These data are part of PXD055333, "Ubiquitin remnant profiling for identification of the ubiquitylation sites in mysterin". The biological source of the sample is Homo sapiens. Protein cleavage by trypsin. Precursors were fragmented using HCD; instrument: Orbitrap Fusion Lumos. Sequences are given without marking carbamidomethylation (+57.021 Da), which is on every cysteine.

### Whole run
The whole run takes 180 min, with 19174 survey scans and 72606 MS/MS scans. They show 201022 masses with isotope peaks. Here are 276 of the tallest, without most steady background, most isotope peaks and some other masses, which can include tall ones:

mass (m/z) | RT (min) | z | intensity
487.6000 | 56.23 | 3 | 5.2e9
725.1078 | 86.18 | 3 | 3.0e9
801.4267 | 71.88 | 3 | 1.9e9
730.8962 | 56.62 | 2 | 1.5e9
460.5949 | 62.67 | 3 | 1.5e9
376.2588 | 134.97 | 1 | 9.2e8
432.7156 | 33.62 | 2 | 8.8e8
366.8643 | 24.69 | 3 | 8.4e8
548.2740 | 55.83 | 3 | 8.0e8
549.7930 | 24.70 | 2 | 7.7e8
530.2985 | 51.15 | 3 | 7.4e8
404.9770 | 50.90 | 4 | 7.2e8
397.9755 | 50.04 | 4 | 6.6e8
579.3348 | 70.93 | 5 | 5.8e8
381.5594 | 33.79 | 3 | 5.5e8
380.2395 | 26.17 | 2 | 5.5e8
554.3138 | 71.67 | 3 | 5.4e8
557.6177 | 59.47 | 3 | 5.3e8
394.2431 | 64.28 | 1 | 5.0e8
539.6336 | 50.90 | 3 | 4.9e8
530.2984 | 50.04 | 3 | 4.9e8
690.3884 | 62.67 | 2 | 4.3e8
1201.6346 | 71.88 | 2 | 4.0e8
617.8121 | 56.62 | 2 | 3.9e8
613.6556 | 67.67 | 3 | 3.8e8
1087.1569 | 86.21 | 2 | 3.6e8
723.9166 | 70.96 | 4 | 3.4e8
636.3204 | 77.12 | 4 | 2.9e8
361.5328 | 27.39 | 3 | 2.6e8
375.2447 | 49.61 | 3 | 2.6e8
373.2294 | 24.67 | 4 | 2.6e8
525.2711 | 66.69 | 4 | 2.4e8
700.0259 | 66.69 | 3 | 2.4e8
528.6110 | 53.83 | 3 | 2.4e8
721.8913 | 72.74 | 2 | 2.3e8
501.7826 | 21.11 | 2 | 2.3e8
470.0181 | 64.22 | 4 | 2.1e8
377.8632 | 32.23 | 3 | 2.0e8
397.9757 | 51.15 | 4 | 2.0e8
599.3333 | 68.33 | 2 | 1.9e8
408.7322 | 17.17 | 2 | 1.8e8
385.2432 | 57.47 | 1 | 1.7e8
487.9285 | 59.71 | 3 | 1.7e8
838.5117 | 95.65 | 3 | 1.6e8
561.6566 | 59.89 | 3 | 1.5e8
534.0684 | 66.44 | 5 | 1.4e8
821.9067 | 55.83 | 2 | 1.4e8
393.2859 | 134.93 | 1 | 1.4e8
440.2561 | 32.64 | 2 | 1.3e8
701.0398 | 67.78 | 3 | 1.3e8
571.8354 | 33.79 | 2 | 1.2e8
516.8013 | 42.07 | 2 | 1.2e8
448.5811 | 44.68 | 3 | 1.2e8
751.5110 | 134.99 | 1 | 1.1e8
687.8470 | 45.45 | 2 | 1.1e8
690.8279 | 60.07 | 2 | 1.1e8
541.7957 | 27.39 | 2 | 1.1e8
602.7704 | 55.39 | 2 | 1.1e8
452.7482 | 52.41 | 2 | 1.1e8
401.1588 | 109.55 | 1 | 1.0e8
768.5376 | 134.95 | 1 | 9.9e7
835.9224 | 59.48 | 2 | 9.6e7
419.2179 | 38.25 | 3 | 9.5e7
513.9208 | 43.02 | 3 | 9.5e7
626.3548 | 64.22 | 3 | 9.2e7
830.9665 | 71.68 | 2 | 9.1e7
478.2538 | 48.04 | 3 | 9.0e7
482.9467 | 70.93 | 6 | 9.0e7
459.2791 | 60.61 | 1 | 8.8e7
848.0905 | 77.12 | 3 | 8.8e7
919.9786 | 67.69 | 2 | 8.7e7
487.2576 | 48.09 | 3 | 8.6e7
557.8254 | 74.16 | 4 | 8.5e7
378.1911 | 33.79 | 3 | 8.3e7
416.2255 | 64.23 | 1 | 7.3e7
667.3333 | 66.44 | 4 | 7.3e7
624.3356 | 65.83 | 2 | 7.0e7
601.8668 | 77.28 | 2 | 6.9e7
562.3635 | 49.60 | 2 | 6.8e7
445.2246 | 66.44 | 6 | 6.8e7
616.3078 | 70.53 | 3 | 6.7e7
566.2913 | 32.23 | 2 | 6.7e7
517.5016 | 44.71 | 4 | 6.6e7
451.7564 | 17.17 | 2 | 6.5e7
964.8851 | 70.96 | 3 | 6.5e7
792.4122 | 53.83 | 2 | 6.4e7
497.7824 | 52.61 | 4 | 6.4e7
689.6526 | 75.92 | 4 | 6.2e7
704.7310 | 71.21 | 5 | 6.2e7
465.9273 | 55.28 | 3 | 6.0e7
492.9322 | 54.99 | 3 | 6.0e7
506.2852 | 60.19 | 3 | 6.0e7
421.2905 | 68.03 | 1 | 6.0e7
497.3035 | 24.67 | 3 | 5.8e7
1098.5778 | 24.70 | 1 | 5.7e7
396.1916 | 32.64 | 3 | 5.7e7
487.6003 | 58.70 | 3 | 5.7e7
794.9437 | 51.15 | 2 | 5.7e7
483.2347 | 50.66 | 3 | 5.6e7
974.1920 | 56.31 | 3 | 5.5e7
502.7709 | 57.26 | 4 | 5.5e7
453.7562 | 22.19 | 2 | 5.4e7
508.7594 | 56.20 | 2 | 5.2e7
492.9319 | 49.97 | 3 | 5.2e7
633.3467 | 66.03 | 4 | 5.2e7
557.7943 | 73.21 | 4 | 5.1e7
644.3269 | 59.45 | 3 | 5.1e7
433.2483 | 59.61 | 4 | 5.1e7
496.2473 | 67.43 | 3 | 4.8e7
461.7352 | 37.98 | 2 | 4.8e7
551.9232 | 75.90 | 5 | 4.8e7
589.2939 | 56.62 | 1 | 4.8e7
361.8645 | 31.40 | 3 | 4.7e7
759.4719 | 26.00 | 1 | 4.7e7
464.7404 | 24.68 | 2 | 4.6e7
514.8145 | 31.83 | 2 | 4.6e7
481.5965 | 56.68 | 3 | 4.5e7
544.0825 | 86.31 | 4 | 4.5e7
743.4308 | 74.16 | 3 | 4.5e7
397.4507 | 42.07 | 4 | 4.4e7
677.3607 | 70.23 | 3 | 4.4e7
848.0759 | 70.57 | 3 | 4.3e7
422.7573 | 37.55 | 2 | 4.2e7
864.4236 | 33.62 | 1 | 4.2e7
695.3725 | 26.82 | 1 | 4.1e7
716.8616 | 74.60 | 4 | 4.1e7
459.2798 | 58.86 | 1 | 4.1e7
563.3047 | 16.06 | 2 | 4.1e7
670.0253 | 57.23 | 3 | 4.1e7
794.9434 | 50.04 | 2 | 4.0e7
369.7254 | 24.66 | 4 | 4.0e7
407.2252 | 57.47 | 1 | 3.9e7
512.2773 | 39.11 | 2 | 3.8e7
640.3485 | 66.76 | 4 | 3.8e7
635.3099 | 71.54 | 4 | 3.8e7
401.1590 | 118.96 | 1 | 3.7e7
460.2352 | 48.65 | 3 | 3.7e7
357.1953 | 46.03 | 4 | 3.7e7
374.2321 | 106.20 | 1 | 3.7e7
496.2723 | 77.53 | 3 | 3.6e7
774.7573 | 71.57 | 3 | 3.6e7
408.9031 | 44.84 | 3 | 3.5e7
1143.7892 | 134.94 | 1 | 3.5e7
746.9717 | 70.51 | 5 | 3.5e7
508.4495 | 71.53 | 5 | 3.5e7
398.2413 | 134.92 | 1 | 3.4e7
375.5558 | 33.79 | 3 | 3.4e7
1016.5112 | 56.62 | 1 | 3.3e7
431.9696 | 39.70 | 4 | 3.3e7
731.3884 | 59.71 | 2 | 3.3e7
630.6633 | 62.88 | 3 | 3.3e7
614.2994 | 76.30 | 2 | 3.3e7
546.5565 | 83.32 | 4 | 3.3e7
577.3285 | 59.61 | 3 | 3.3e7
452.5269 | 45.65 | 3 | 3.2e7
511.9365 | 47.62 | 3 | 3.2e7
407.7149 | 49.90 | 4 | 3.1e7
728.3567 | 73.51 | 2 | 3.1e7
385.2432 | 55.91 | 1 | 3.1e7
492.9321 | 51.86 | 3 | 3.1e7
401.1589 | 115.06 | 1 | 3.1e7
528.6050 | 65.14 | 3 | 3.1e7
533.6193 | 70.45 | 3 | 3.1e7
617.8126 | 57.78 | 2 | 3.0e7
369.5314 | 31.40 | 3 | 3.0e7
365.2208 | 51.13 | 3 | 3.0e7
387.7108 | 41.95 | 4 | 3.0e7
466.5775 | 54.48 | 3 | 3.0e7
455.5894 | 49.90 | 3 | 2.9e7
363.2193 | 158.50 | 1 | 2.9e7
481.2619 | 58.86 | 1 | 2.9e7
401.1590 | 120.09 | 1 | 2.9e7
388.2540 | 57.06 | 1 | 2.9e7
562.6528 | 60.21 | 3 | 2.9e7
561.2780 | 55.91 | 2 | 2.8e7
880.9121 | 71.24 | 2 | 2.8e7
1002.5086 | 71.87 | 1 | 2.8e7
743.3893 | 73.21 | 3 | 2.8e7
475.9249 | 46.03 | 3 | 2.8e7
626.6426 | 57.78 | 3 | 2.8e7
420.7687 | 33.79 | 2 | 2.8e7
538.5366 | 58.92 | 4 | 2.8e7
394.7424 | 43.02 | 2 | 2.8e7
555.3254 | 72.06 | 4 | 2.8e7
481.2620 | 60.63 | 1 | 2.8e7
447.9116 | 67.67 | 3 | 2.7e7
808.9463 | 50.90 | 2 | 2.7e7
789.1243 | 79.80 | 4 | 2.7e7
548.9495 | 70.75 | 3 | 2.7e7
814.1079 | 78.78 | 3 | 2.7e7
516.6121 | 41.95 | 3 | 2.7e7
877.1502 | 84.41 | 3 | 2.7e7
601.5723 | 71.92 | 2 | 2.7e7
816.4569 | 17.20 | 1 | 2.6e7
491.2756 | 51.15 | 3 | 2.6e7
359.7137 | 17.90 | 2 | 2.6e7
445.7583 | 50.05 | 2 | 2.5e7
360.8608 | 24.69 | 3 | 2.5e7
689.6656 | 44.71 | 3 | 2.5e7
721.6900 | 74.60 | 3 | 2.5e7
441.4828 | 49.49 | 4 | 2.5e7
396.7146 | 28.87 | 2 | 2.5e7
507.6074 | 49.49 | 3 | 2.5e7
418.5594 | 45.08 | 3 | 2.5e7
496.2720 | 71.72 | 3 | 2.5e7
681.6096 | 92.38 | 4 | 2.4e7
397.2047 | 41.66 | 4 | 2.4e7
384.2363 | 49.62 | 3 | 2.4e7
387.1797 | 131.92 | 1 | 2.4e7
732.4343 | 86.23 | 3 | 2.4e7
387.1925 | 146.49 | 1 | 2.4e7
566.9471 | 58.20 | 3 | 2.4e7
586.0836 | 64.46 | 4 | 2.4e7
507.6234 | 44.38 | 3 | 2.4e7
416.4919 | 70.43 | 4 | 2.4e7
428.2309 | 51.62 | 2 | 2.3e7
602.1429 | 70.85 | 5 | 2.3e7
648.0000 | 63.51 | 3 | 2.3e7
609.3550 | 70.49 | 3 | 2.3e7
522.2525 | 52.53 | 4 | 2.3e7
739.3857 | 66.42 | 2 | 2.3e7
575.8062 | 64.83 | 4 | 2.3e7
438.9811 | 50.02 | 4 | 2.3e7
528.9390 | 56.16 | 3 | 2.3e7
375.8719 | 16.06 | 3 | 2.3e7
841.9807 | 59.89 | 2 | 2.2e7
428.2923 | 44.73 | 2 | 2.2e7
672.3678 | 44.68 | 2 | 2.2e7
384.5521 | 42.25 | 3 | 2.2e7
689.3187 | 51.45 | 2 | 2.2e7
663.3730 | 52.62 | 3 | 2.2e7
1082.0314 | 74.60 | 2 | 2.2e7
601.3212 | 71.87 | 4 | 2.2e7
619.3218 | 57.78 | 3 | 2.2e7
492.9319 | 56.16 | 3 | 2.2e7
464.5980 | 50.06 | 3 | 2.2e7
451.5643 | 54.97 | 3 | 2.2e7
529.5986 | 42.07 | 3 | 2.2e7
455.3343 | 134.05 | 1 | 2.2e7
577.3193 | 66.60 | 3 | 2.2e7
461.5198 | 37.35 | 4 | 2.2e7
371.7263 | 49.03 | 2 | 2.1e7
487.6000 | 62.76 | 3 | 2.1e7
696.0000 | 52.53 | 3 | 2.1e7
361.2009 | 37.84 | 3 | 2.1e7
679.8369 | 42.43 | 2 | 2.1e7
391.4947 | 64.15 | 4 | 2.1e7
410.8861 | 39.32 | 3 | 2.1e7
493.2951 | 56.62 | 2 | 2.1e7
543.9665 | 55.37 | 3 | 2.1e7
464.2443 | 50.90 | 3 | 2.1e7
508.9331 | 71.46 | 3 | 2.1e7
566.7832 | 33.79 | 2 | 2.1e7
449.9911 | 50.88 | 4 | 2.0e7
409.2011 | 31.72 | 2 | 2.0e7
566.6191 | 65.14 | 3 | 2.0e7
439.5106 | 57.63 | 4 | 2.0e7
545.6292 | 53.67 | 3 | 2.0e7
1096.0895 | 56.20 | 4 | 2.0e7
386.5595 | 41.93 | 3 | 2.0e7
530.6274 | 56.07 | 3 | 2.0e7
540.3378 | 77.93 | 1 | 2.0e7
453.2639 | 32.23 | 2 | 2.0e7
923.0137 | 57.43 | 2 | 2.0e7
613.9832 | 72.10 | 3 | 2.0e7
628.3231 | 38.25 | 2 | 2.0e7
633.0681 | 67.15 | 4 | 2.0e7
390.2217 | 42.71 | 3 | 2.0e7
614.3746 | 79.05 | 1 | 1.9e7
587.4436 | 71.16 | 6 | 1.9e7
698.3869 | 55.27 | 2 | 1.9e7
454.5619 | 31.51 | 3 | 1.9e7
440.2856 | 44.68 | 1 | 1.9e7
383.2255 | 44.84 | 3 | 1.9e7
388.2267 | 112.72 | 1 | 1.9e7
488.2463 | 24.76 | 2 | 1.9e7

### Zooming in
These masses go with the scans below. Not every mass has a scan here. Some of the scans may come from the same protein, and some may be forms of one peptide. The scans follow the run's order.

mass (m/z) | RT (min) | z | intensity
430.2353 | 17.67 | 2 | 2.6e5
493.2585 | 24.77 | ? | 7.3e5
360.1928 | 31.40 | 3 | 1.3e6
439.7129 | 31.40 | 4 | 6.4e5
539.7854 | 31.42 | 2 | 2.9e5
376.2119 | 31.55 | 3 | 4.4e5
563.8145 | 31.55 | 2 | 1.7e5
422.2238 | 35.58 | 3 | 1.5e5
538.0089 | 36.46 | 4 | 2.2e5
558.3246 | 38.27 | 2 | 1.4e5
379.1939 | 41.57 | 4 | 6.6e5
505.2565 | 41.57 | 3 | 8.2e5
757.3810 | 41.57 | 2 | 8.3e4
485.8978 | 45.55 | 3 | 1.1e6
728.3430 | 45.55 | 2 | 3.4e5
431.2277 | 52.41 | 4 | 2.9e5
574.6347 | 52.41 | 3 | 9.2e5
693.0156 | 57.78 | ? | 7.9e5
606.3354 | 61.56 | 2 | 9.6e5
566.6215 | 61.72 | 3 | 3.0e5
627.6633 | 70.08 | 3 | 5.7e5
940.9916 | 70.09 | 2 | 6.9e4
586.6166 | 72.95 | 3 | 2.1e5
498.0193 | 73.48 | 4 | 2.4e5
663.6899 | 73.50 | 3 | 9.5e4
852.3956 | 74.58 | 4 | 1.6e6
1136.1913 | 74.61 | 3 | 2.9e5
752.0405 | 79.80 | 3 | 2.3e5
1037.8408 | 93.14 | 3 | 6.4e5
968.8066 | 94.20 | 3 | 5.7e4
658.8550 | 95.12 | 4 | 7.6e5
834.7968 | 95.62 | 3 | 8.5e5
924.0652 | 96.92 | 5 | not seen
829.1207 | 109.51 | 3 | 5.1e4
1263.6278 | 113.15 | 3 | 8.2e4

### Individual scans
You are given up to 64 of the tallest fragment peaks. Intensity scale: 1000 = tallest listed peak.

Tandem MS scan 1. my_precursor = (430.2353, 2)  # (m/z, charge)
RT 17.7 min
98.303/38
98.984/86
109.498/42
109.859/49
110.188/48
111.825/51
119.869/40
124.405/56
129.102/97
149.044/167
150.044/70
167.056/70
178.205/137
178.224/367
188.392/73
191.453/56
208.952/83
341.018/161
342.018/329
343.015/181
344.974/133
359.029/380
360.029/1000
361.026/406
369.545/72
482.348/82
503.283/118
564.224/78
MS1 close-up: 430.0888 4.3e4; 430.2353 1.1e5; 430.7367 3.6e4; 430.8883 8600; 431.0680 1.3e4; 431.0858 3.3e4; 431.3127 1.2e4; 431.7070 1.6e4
Fragment annotation:
* 503.283 = y4
* 129.102 = y1-18
Suggested sequence: KNNLENK (0.60)

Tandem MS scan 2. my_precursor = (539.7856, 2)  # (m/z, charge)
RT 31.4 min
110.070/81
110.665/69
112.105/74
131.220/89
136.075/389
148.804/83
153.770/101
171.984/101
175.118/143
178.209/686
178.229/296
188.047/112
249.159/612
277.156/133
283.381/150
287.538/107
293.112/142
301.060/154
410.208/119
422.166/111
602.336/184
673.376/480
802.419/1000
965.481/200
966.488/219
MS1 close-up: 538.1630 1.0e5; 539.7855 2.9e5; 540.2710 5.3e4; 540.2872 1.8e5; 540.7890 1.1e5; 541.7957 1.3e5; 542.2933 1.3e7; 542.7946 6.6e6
Fragment annotation:
* 175.118 = y1
* 602.336 = y4
* 673.376 = y5
* 802.419 = y6
* 965.481 = y7
* 277.156 = b2
* 249.159 = a2
* 293.112 = YE internal
* 136.075 = Imm-Y
* 966.488 = y7 iso1
Suggested sequence: IYEANAK[+114.0429]R (0.99)

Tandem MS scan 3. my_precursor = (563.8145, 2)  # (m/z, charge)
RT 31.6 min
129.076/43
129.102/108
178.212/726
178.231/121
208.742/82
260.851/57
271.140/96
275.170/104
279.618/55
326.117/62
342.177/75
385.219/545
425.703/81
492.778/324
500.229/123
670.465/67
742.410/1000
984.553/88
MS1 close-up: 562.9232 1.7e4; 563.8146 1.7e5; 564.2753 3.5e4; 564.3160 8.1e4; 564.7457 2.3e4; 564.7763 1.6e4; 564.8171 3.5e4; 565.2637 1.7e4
Fragment annotation:
* 275.170 = y2
* 742.410 = y6
* 984.553 = y7
* 492.778 = y7^2+
* 385.219 = b3
* 129.102 = y1-18
Suggested sequence: AAK[+114.0429]PEQIQK (0.90)

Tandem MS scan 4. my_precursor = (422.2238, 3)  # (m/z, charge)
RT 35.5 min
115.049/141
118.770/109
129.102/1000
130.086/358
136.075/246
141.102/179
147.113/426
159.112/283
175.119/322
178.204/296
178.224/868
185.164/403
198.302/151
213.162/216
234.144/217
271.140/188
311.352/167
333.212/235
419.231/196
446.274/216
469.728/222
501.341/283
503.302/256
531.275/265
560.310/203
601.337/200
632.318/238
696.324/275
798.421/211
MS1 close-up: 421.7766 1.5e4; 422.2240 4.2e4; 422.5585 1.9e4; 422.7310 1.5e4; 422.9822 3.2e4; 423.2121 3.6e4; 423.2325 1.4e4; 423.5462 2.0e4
Fragment annotation:
* 147.113 = y1
* 234.144 = y2
* 333.212 = y3
* 696.324 = y6
* 469.728 = y7^2+
* 213.162 = b2
* 129.102 = y1-18
* 130.086 = y1-17
* 531.275 = y5-64
* 185.164 = a2
Suggested sequence: VLNK[+114.0429]TM[+15.9949]DVSK (0.99)

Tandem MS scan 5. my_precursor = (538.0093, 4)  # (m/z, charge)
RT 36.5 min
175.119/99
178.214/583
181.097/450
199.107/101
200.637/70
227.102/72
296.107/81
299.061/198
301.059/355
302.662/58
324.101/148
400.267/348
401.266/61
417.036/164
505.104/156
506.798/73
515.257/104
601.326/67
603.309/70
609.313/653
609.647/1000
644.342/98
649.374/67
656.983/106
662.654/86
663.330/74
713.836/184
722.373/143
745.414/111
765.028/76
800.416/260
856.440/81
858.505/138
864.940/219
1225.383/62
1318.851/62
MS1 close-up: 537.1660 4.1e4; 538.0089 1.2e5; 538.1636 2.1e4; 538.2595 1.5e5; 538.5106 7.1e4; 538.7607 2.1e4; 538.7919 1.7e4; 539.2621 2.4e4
Fragment annotation:
* 175.119 = y1
* 400.267 = y3
* 200.637 = y3^2+
* 644.342 = y5
* 722.373 = y10^2+
* 800.416 = y12^2+
* 864.940 = y13^2+
* 609.313 = y14^3+
* 662.654 = y15^3+
* 324.101 = b2
* 296.107 = a2
* 609.647 = y14^3+ iso1
Suggested sequence: YCPEGVHK[+114.0429]EYKEDPKR (0.65); else YCPEGVHKEYK[+114.0429]EDPKR (0.35)

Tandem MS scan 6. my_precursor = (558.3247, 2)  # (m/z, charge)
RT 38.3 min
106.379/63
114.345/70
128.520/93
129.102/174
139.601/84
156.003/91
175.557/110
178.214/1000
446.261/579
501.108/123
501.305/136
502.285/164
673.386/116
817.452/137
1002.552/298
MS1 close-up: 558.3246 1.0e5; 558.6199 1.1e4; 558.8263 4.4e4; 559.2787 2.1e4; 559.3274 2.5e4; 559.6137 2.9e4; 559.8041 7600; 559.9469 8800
Fragment annotation:
* 446.261 = y4
* 673.386 = y6
* 1002.552 = y8
* 129.102 = y1-18
Suggested sequence: ISK[+114.0429]NIPTTK (0.90)

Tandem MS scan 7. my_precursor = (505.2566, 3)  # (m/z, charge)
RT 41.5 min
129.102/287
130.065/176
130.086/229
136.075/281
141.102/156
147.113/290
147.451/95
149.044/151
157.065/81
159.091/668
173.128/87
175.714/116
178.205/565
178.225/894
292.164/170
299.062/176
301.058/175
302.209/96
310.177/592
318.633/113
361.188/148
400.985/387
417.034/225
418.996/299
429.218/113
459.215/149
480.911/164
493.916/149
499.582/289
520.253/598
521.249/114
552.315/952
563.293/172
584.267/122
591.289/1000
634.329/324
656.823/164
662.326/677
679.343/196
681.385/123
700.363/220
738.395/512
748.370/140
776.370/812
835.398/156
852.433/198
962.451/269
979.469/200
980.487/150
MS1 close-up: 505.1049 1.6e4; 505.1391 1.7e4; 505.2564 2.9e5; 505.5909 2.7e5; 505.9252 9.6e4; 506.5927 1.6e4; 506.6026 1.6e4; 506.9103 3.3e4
Fragment annotation:
* 147.113 = y1
* 310.177 = y2
* 552.315 = y3
* 738.395 = y4
* 852.433 = y5
* 520.253 = b4
* 591.289 = b5
* 662.326 = b6
* 776.370 = b7
* 962.451 = b8
* 129.102 = y1-18
* 130.086 = y1-17
* 292.164 = y2-18
* 361.188 = y4-17^2+
* 563.293 = a5
* 634.329 = a6
* 748.370 = a7
* 499.582 = precursor-17^3+
* 136.075 = Imm-Y
* 159.091 = Imm-W
Suggested sequence: ARYEAANWK[+114.0429]YK (0.99)

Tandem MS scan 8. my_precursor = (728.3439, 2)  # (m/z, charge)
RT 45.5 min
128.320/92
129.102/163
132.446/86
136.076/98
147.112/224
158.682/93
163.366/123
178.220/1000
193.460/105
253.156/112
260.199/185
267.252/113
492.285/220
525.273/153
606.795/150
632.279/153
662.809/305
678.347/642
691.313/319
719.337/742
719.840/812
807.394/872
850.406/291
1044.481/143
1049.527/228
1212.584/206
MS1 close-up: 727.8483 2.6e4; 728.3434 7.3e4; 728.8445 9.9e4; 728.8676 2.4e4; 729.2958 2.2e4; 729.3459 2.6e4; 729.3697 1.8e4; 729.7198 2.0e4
Fragment annotation:
* 147.112 = y1
* 260.199 = y2
* 492.285 = y4
* 678.347 = y6
* 807.394 = y7
* 1049.527 = y8
* 525.273 = y8^2+
* 1212.584 = y9
* 606.795 = y9^2+
* 129.102 = y1-18
* 632.279 = b4-17
* 719.337 = precursor-18^2+
* 719.840 = precursor-17^2+
* 136.076 = Imm-Y
Suggested sequence: QDYK[+114.0429]EGEMTLK (0.99)

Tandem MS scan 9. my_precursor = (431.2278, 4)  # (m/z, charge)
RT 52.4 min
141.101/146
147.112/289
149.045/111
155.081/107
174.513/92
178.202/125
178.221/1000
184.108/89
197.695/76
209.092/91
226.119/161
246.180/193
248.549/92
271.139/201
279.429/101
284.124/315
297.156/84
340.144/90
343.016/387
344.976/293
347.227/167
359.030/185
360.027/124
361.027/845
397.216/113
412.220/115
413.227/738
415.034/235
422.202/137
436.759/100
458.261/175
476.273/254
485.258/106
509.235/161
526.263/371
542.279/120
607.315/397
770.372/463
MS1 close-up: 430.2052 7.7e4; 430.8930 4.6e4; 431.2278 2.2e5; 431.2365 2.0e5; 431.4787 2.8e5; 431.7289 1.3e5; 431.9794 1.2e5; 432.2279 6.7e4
Fragment annotation:
* 147.112 = y1
* 246.180 = y2
* 347.227 = y3
* 476.273 = y4
* 607.315 = y5
* 770.372 = y6
* 542.279 = y8^2+
* 397.216 = b4
* 526.263 = b5
* 458.261 = y4-18
* 226.119 = b2-17
* 509.235 = b5-17
* 284.124 = PGE internal
* 412.220 = KPGE internal
Suggested sequence: NKPGEIAK[+114.0429]YMETVK (0.99)

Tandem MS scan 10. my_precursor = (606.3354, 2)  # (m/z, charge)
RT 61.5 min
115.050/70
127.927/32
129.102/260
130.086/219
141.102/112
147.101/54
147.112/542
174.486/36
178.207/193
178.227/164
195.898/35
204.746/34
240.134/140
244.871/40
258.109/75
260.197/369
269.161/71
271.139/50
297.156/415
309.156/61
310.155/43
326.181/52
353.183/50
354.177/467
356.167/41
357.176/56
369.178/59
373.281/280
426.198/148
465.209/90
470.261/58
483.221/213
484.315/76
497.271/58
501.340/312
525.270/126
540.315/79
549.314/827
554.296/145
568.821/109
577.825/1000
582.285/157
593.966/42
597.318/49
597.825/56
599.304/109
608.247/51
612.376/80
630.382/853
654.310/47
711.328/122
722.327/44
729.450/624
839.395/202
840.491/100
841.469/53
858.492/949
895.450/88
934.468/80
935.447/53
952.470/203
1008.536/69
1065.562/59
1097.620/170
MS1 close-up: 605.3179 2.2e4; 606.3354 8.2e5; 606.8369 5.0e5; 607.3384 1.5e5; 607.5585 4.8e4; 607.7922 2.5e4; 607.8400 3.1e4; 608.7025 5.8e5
Fragment annotation:
* 147.112 = y1
* 260.197 = y2
* 373.281 = y3
* 501.340 = y4
* 630.382 = y5
* 729.450 = y6
* 858.492 = y7
* 354.177 = b2
* 483.221 = b3
* 582.285 = b4
* 711.328 = b5
* 356.167 = b5^2+
* 839.395 = b6
* 952.470 = b7
* 1065.562 = b8
* 129.102 = y1-18
* 130.086 = y1-17
* 484.315 = y4-17
* 612.376 = y5-18
* 840.491 = y7-18
* 841.469 = y7-17
* 465.209 = b3-18
* 934.468 = b7-18
* 935.447 = b7-17
* 326.181 = a2
* 554.296 = a4
* 597.318 = precursor-18^2+
* 597.825 = precursor-17^2+
* 258.109 = EQ internal
* 357.176 = VEQ internal
* 470.261 = VEQL internal
Suggested sequence: [-17.0265]-QK[+114.0429]EVEQLIK (0.99)

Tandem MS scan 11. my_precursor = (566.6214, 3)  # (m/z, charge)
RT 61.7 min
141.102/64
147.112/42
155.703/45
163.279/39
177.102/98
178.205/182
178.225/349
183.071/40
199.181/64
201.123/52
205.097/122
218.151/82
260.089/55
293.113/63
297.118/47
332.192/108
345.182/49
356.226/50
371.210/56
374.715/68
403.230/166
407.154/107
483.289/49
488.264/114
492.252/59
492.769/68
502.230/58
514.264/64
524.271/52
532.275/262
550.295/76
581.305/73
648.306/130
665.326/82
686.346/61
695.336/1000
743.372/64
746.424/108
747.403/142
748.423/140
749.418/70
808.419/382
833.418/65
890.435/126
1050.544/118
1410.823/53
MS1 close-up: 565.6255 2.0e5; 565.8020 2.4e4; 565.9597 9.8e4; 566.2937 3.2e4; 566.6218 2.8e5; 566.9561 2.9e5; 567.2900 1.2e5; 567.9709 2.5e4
Fragment annotation:
* 147.112 = y1
* 218.151 = y2
* 332.192 = y3
* 403.230 = y4
* 532.275 = y5
* 695.336 = y6
* 808.419 = y7
* 1050.544 = y8
* 205.097 = b2
* 407.154 = b4
* 648.306 = b6
* 890.435 = b7
* 201.123 = y2-17
* 514.264 = y5-18
* 581.305 = y9-17^2+
* 502.230 = b5-18
* 177.102 = a2
* 260.089 = GSD internal
* 293.113 = YE internal
* 356.226 = K[+114.0429]I internal
Suggested sequence: FGSDLQK[+114.0429]IYEANAK (0.99)

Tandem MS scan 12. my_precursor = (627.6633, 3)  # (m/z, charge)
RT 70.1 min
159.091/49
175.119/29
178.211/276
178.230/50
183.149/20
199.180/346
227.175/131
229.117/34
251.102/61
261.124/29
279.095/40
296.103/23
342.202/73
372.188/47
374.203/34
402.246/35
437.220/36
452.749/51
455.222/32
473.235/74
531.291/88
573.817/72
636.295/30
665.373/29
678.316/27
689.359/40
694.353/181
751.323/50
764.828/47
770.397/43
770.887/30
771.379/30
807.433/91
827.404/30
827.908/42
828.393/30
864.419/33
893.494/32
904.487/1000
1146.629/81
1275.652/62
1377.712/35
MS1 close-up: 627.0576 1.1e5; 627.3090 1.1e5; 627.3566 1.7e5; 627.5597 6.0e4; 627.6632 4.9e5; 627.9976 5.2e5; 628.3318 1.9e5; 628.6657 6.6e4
Fragment annotation:
* 175.119 = y1
* 402.246 = y3
* 531.291 = y4
* 694.353 = y5
* 807.433 = y6
* 904.487 = y7
* 452.749 = y7^2+
* 1146.629 = y8
* 573.817 = y8^2+
* 770.397 = y11^2+
* 827.908 = y12^2+
* 227.175 = b2
* 342.202 = b3
* 199.180 = a2
* 229.117 = LD internal
* 251.102 = DY-28 internal
* 279.095 = DY internal
* 372.188 = EK[+114.0429] internal
* 455.222 = TEK[+114.0429]-18 internal
* 473.235 = TEK[+114.0429] internal
* 636.295 = YTEK[+114.0429] internal
Suggested sequence: LLDYTEK[+114.0429]PLYENLR (0.99)

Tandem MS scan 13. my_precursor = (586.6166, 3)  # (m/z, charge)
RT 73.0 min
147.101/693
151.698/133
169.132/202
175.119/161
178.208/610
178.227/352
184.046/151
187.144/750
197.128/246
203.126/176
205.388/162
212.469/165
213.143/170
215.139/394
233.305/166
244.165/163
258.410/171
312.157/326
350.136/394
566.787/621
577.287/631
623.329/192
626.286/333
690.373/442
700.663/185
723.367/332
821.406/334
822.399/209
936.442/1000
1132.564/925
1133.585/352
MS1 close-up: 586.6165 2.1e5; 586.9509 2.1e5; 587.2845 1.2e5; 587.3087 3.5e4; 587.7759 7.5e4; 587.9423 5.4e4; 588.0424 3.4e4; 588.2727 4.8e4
Fragment annotation:
* 175.119 = y1
* 577.287 = y3
* 690.373 = y4
* 821.406 = y5
* 936.442 = y6
* 1132.564 = y8
* 566.787 = y8^2+
* 623.329 = y9^2+
* 626.286 = b5
* 822.399 = b7
* 197.128 = PV internal
* 312.157 = PVD internal
* 350.136 = GYE internal
Suggested sequence: YGYEIPVDMLCK[+114.0429]R (0.99)

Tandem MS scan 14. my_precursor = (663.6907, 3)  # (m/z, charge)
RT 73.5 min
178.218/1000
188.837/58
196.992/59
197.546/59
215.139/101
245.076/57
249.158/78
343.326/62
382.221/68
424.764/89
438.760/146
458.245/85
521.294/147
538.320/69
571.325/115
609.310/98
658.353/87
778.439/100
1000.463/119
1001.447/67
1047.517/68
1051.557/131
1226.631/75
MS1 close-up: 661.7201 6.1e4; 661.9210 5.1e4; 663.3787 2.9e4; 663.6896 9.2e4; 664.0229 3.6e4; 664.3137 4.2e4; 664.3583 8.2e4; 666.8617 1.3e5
Fragment annotation:
* 1000.463 = y8
* 1226.631 = y10
* 521.294 = b4
* 382.221 = b5^2+
* 438.760 = b6^2+
* 658.353 = b10-17^2+
Suggested sequence: RNIHK[+114.0429]LLDEVFFSEK (0.90)

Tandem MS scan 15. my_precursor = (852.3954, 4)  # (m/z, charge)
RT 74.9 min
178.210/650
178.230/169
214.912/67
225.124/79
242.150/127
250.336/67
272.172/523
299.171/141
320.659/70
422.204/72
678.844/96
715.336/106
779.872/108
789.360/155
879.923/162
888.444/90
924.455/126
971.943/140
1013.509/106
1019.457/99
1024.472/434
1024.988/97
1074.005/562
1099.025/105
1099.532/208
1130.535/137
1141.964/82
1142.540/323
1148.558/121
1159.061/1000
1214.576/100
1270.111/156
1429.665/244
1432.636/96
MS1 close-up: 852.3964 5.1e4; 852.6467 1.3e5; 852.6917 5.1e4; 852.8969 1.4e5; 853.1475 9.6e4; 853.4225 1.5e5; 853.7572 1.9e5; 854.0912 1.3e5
Fragment annotation:
* 272.172 = y2
* 789.360 = y5
* 888.444 = y6
* 1019.457 = y7
* 1429.665 = y11
* 715.336 = y11^2+
* 779.872 = y12^2+
* 422.204 = b7^2+
* 1013.509 = b9
* 1142.540 = b10
* 678.844 = b12^2+
* 1130.535 = b20^2+
* 924.455 = b8-18
Suggested sequence: AYHEQLTVAEITNACFEPANQMVK[+114.0429]CDPR (0.90)

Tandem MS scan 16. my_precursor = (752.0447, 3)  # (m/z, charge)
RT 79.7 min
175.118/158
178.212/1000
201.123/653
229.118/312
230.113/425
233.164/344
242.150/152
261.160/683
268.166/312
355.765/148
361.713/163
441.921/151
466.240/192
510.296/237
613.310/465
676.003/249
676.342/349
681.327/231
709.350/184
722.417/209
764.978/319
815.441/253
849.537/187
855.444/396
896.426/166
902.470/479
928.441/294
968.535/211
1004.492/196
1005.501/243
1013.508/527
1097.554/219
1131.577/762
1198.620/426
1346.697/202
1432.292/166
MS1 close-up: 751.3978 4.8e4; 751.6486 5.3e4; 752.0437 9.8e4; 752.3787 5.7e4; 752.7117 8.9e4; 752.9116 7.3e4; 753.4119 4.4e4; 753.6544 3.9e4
Fragment annotation:
* 175.118 = y1
* 466.240 = y3
* 613.310 = y4
* 855.444 = y5
* 968.535 = y6
* 1097.554 = y7
* 1198.620 = y8
* 1013.508 = y16^2+
* 676.003 = y16^3+
* 229.118 = b2
* 1004.492 = y16-18^2+
* 201.123 = a2
* 268.166 = GPL internal
* 676.342 = y16^3+ iso1
Suggested sequence: VEPSDNGPLFTELK[+114.0429]FYQR (0.90)

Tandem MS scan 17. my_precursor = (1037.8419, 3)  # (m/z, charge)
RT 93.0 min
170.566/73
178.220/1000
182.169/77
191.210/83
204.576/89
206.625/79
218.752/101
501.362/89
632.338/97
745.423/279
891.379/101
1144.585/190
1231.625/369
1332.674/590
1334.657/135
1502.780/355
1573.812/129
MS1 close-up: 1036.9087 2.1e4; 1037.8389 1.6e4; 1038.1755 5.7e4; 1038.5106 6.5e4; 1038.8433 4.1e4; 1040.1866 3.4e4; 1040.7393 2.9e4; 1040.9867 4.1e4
Fragment annotation:
* 632.338 = y5
* 745.423 = y6
* 1144.585 = y10
* 1231.625 = y11
* 1332.674 = y12
* 1502.780 = y14
* 1573.812 = y15
Suggested sequence: IYK[+114.0429]LNEDMACSVAGITSDANVLTNELR (0.90)

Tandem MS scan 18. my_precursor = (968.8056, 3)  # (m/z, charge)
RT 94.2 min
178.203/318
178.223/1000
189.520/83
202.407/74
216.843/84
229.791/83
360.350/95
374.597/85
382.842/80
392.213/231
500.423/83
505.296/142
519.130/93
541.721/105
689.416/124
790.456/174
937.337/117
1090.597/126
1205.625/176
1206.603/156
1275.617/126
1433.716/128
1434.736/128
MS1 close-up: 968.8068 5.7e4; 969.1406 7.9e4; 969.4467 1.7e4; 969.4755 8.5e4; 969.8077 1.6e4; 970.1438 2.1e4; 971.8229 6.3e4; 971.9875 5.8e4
Fragment annotation:
* 392.213 = y4
* 505.296 = y5
* 689.416 = y7
* 790.456 = y8
* 1090.597 = y10
* 1205.625 = y11
* 1433.716 = y13
Suggested sequence: ELIK[+114.0429]N[+0.9840]GANCNLEDLDNWTALISASK (0.60); else ELIK[+114.0429]NGAN[+0.9840]CNLEDLDNWTALISASK (0.10); else ELIK[+114.0429]NGANCN[+0.9840]LEDLDNWTALISASK (0.10)

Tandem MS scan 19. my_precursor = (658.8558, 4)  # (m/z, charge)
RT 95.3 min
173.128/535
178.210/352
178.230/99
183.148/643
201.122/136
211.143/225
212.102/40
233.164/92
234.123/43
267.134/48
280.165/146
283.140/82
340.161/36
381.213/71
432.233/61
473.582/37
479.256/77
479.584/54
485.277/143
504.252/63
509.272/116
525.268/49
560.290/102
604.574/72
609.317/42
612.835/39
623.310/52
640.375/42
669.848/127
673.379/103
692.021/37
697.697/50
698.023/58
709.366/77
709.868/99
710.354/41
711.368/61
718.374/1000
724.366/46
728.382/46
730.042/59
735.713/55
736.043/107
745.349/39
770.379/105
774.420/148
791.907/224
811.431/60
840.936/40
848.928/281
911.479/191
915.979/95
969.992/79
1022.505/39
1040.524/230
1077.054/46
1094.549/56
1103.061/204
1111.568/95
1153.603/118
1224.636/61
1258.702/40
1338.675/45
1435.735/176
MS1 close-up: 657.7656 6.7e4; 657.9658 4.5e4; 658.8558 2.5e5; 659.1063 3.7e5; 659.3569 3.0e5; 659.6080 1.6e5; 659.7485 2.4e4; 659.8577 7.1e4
Fragment annotation: nothing assigned
Suggested sequence: unidentified

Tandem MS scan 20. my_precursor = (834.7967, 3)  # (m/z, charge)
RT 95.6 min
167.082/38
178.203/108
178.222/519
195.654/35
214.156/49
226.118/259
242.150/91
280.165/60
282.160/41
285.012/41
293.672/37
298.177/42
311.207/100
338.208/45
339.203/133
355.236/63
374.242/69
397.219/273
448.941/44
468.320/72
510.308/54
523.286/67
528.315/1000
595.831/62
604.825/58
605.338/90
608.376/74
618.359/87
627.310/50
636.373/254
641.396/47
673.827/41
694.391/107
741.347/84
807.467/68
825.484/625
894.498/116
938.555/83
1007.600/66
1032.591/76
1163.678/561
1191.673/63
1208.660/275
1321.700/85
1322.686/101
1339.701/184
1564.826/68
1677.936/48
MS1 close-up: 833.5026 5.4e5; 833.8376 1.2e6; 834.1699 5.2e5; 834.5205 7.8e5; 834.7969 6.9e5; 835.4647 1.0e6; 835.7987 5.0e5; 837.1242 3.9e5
Fragment annotation:
* 374.242 = y2
* 528.315 = y4
* 641.396 = y5
* 825.484 = y7
* 938.555 = y8
* 1163.678 = y11
* 242.150 = b2
* 355.236 = b3
* 468.320 = b4
* 894.498 = b9
* 1007.600 = b10
* 1208.660 = b13
* 1339.701 = b14
* 1564.826 = b17
* 807.467 = y7-18
* 338.208 = b3-17
* 1321.700 = b14-18
* 1322.686 = b14-17
* 214.156 = a2
* 226.118 = PGA internal
* 280.165 = LPS-18 internal
* 298.177 = LPS internal
* 339.203 = PGAL internal
* 397.219 = PGK[+114.0429] internal
* 523.286 = PGALPS internal
* 694.391 = PSLPGK[+114.0429] internal
Suggested sequence: QILLGPNTGLSGGMPGALPSLPGK[+114.0429]I (0.99)

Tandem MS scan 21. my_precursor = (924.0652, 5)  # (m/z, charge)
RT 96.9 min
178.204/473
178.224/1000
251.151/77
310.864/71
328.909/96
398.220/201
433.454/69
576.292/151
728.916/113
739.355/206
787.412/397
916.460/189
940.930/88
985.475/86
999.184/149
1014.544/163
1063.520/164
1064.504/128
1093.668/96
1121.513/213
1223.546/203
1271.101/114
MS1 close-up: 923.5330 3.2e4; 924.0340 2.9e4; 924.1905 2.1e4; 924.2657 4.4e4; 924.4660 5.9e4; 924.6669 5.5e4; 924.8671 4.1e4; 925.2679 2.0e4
Fragment annotation:
* 787.412 = y7
* 916.460 = y8
* 1063.520 = y9
* 1223.546 = y10
* 251.151 = b2
* 398.220 = b3
* 1014.544 = b9
Suggested sequence: IHFPLATYAPVISAEK[+114.0429]AYHEQLTVAEITNACFEPANQMVK (0.60)

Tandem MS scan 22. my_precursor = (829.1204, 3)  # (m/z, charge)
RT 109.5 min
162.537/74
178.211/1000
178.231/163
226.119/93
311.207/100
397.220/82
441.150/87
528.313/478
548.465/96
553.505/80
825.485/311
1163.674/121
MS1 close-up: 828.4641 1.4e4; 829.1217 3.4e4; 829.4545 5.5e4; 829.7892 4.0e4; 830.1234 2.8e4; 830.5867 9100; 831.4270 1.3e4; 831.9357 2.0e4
Compared with scan 20, the neutral mass is about 17.03 Da lighter. Shared peaks include that scan's y4, y7 and y11.
Fragment annotation:
* 528.313 = y4
* 825.485 = y7
* 1163.674 = y11
* 226.119 = PGA internal
* 397.220 = PGK[+114.0429] internal
Suggested sequence: [-17.0265]-QILLGPNTGLSGGMPGALPSLPGK[+114.0429]I (0.60)

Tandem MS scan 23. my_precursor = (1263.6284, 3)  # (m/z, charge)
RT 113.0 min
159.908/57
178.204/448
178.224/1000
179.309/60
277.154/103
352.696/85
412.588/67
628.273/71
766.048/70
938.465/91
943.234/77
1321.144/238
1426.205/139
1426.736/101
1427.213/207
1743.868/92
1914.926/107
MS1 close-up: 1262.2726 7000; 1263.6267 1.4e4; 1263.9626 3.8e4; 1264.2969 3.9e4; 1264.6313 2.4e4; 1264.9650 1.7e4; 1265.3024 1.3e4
Fragment annotation:
* 1914.926 = y16
* 1321.144 = y22^2+
* 1426.205 = y24^2+
* 277.154 = b2
* 938.465 = b7
* 628.273 = PCEQL internal
Suggested sequence: YLLQYQEPIPCEQLVTALCDIK[+114.0429]QAYTQFGGK (0.35); else YLLQYQEPIPCEQLVTALCDIKQAYTQFGGK[+114.0429] (0.25)

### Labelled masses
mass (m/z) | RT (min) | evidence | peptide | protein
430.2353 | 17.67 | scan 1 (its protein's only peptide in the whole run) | KNNLENK (uncertain) | ZNF292, if the peptide is right (rests on one peptide)
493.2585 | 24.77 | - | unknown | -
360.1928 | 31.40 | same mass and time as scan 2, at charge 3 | IYEANAK[+114.0429]R | VRK1
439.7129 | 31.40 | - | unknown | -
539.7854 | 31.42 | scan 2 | IYEANAK[+114.0429]R | VRK1
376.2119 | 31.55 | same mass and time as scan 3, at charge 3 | AAK[+114.0429]PEQIQK | VRK1
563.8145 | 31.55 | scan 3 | AAK[+114.0429]PEQIQK | VRK1
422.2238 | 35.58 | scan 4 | VLNK[+114.0429]TM[+15.9949]DVSK | PSMA4
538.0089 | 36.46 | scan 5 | YCPEGVHK[+114.0429]EYKEDPKR (site uncertain) | VRK1
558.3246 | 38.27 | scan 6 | ISK[+114.0429]NIPTTK | KIDINS220
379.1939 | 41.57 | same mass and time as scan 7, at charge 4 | ARYEAANWK[+114.0429]YK | PSMA6
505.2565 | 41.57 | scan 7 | ARYEAANWK[+114.0429]YK | PSMA6
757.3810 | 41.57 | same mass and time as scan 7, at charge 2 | ARYEAANWK[+114.0429]YK | PSMA6
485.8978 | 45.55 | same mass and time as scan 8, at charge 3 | QDYK[+114.0429]EGEMTLK | PSMA4
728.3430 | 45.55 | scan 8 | QDYK[+114.0429]EGEMTLK | PSMA4
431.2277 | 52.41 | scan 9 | NKPGEIAK[+114.0429]YMETVK | VRK1
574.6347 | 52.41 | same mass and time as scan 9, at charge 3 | NKPGEIAK[+114.0429]YMETVK | VRK1
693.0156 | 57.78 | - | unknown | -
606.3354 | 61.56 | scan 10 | [-17.0265]-QK[+114.0429]EVEQLIK | PSMA4
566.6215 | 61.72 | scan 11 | FGSDLQK[+114.0429]IYEANAK | VRK1
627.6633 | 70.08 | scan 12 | LLDYTEK[+114.0429]PLYENLR | VRK1
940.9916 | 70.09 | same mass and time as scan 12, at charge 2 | LLDYTEK[+114.0429]PLYENLR | VRK1
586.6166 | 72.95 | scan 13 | YGYEIPVDMLCK[+114.0429]R | PSMA6
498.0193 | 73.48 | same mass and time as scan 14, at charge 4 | RNIHK[+114.0429]LLDEVFFSEK | PSMA4
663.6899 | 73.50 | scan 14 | RNIHK[+114.0429]LLDEVFFSEK | PSMA4
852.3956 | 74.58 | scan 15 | AYHEQLTVAEITNACFEPANQMVK[+114.0429]CDPR | TUBA1C
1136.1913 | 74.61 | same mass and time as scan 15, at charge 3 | AYHEQLTVAEITNACFEPANQMVK[+114.0429]CDPR | TUBA1C
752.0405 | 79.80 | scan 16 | VEPSDNGPLFTELK[+114.0429]FYQR | VRK1
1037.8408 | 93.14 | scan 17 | IYK[+114.0429]LNEDMACSVAGITSDANVLTNELR | PSMA4
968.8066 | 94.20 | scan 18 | ELIK[+114.0429]N[+0.9840]GANCNLEDLDNWTALISASK (uncertain) | KIDINS220
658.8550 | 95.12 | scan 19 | unknown | -
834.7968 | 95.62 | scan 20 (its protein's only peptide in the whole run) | QILLGPNTGLSGGMPGALPSLPGK[+114.0429]I | TOMM22 (rests on one peptide)
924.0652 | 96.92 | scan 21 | IHFPLATYAPVISAEK[+114.0429]AYHEQLTVAEITNACFEPANQMVK (uncertain) | TUBA1C, if the peptide is right
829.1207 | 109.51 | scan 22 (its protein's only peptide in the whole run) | [-17.0265]-QILLGPNTGLSGGMPGALPSLPGK[+114.0429]I (uncertain) | TOMM22, if the peptide is right (rests on one peptide)
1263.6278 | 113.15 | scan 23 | YLLQYQEPIPCEQLVTALCDIK[+114.0429]QAYTQFGGK (only a guess) | PSMA4, if the peptide is right

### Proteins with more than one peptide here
- Scans 2, 3, 5, 9, 11, 12 and 16: 7 peptides of Serine/threonine-protein kinase VRK1 (VRK1, Q99986). These scans cover residues 72-98, 134-148, 204-219 and 294-321 of its 396 residues.
- Scans 4, 8, 10, 14 and 17: 5 peptides of Proteasome subunit alpha type-4 (PSMA4, P25789). These scans cover residues 50-91, 177-187, 196-205 and 230-238 of its 261 residues. Scan 23 may belong here too.
- Scans 6 and 18: 2 peptides of Kinase D-interacting substrate of 220 kDa (KIDINS220, Q9ULH0). These scans cover residues 56-80 and 1005-1013 of its 1771 residues.
- Scans 7 and 13: 2 peptides of Proteasome subunit alpha type-6 (PSMA6, P60900). These scans cover residues 94-117 of its 246 residues.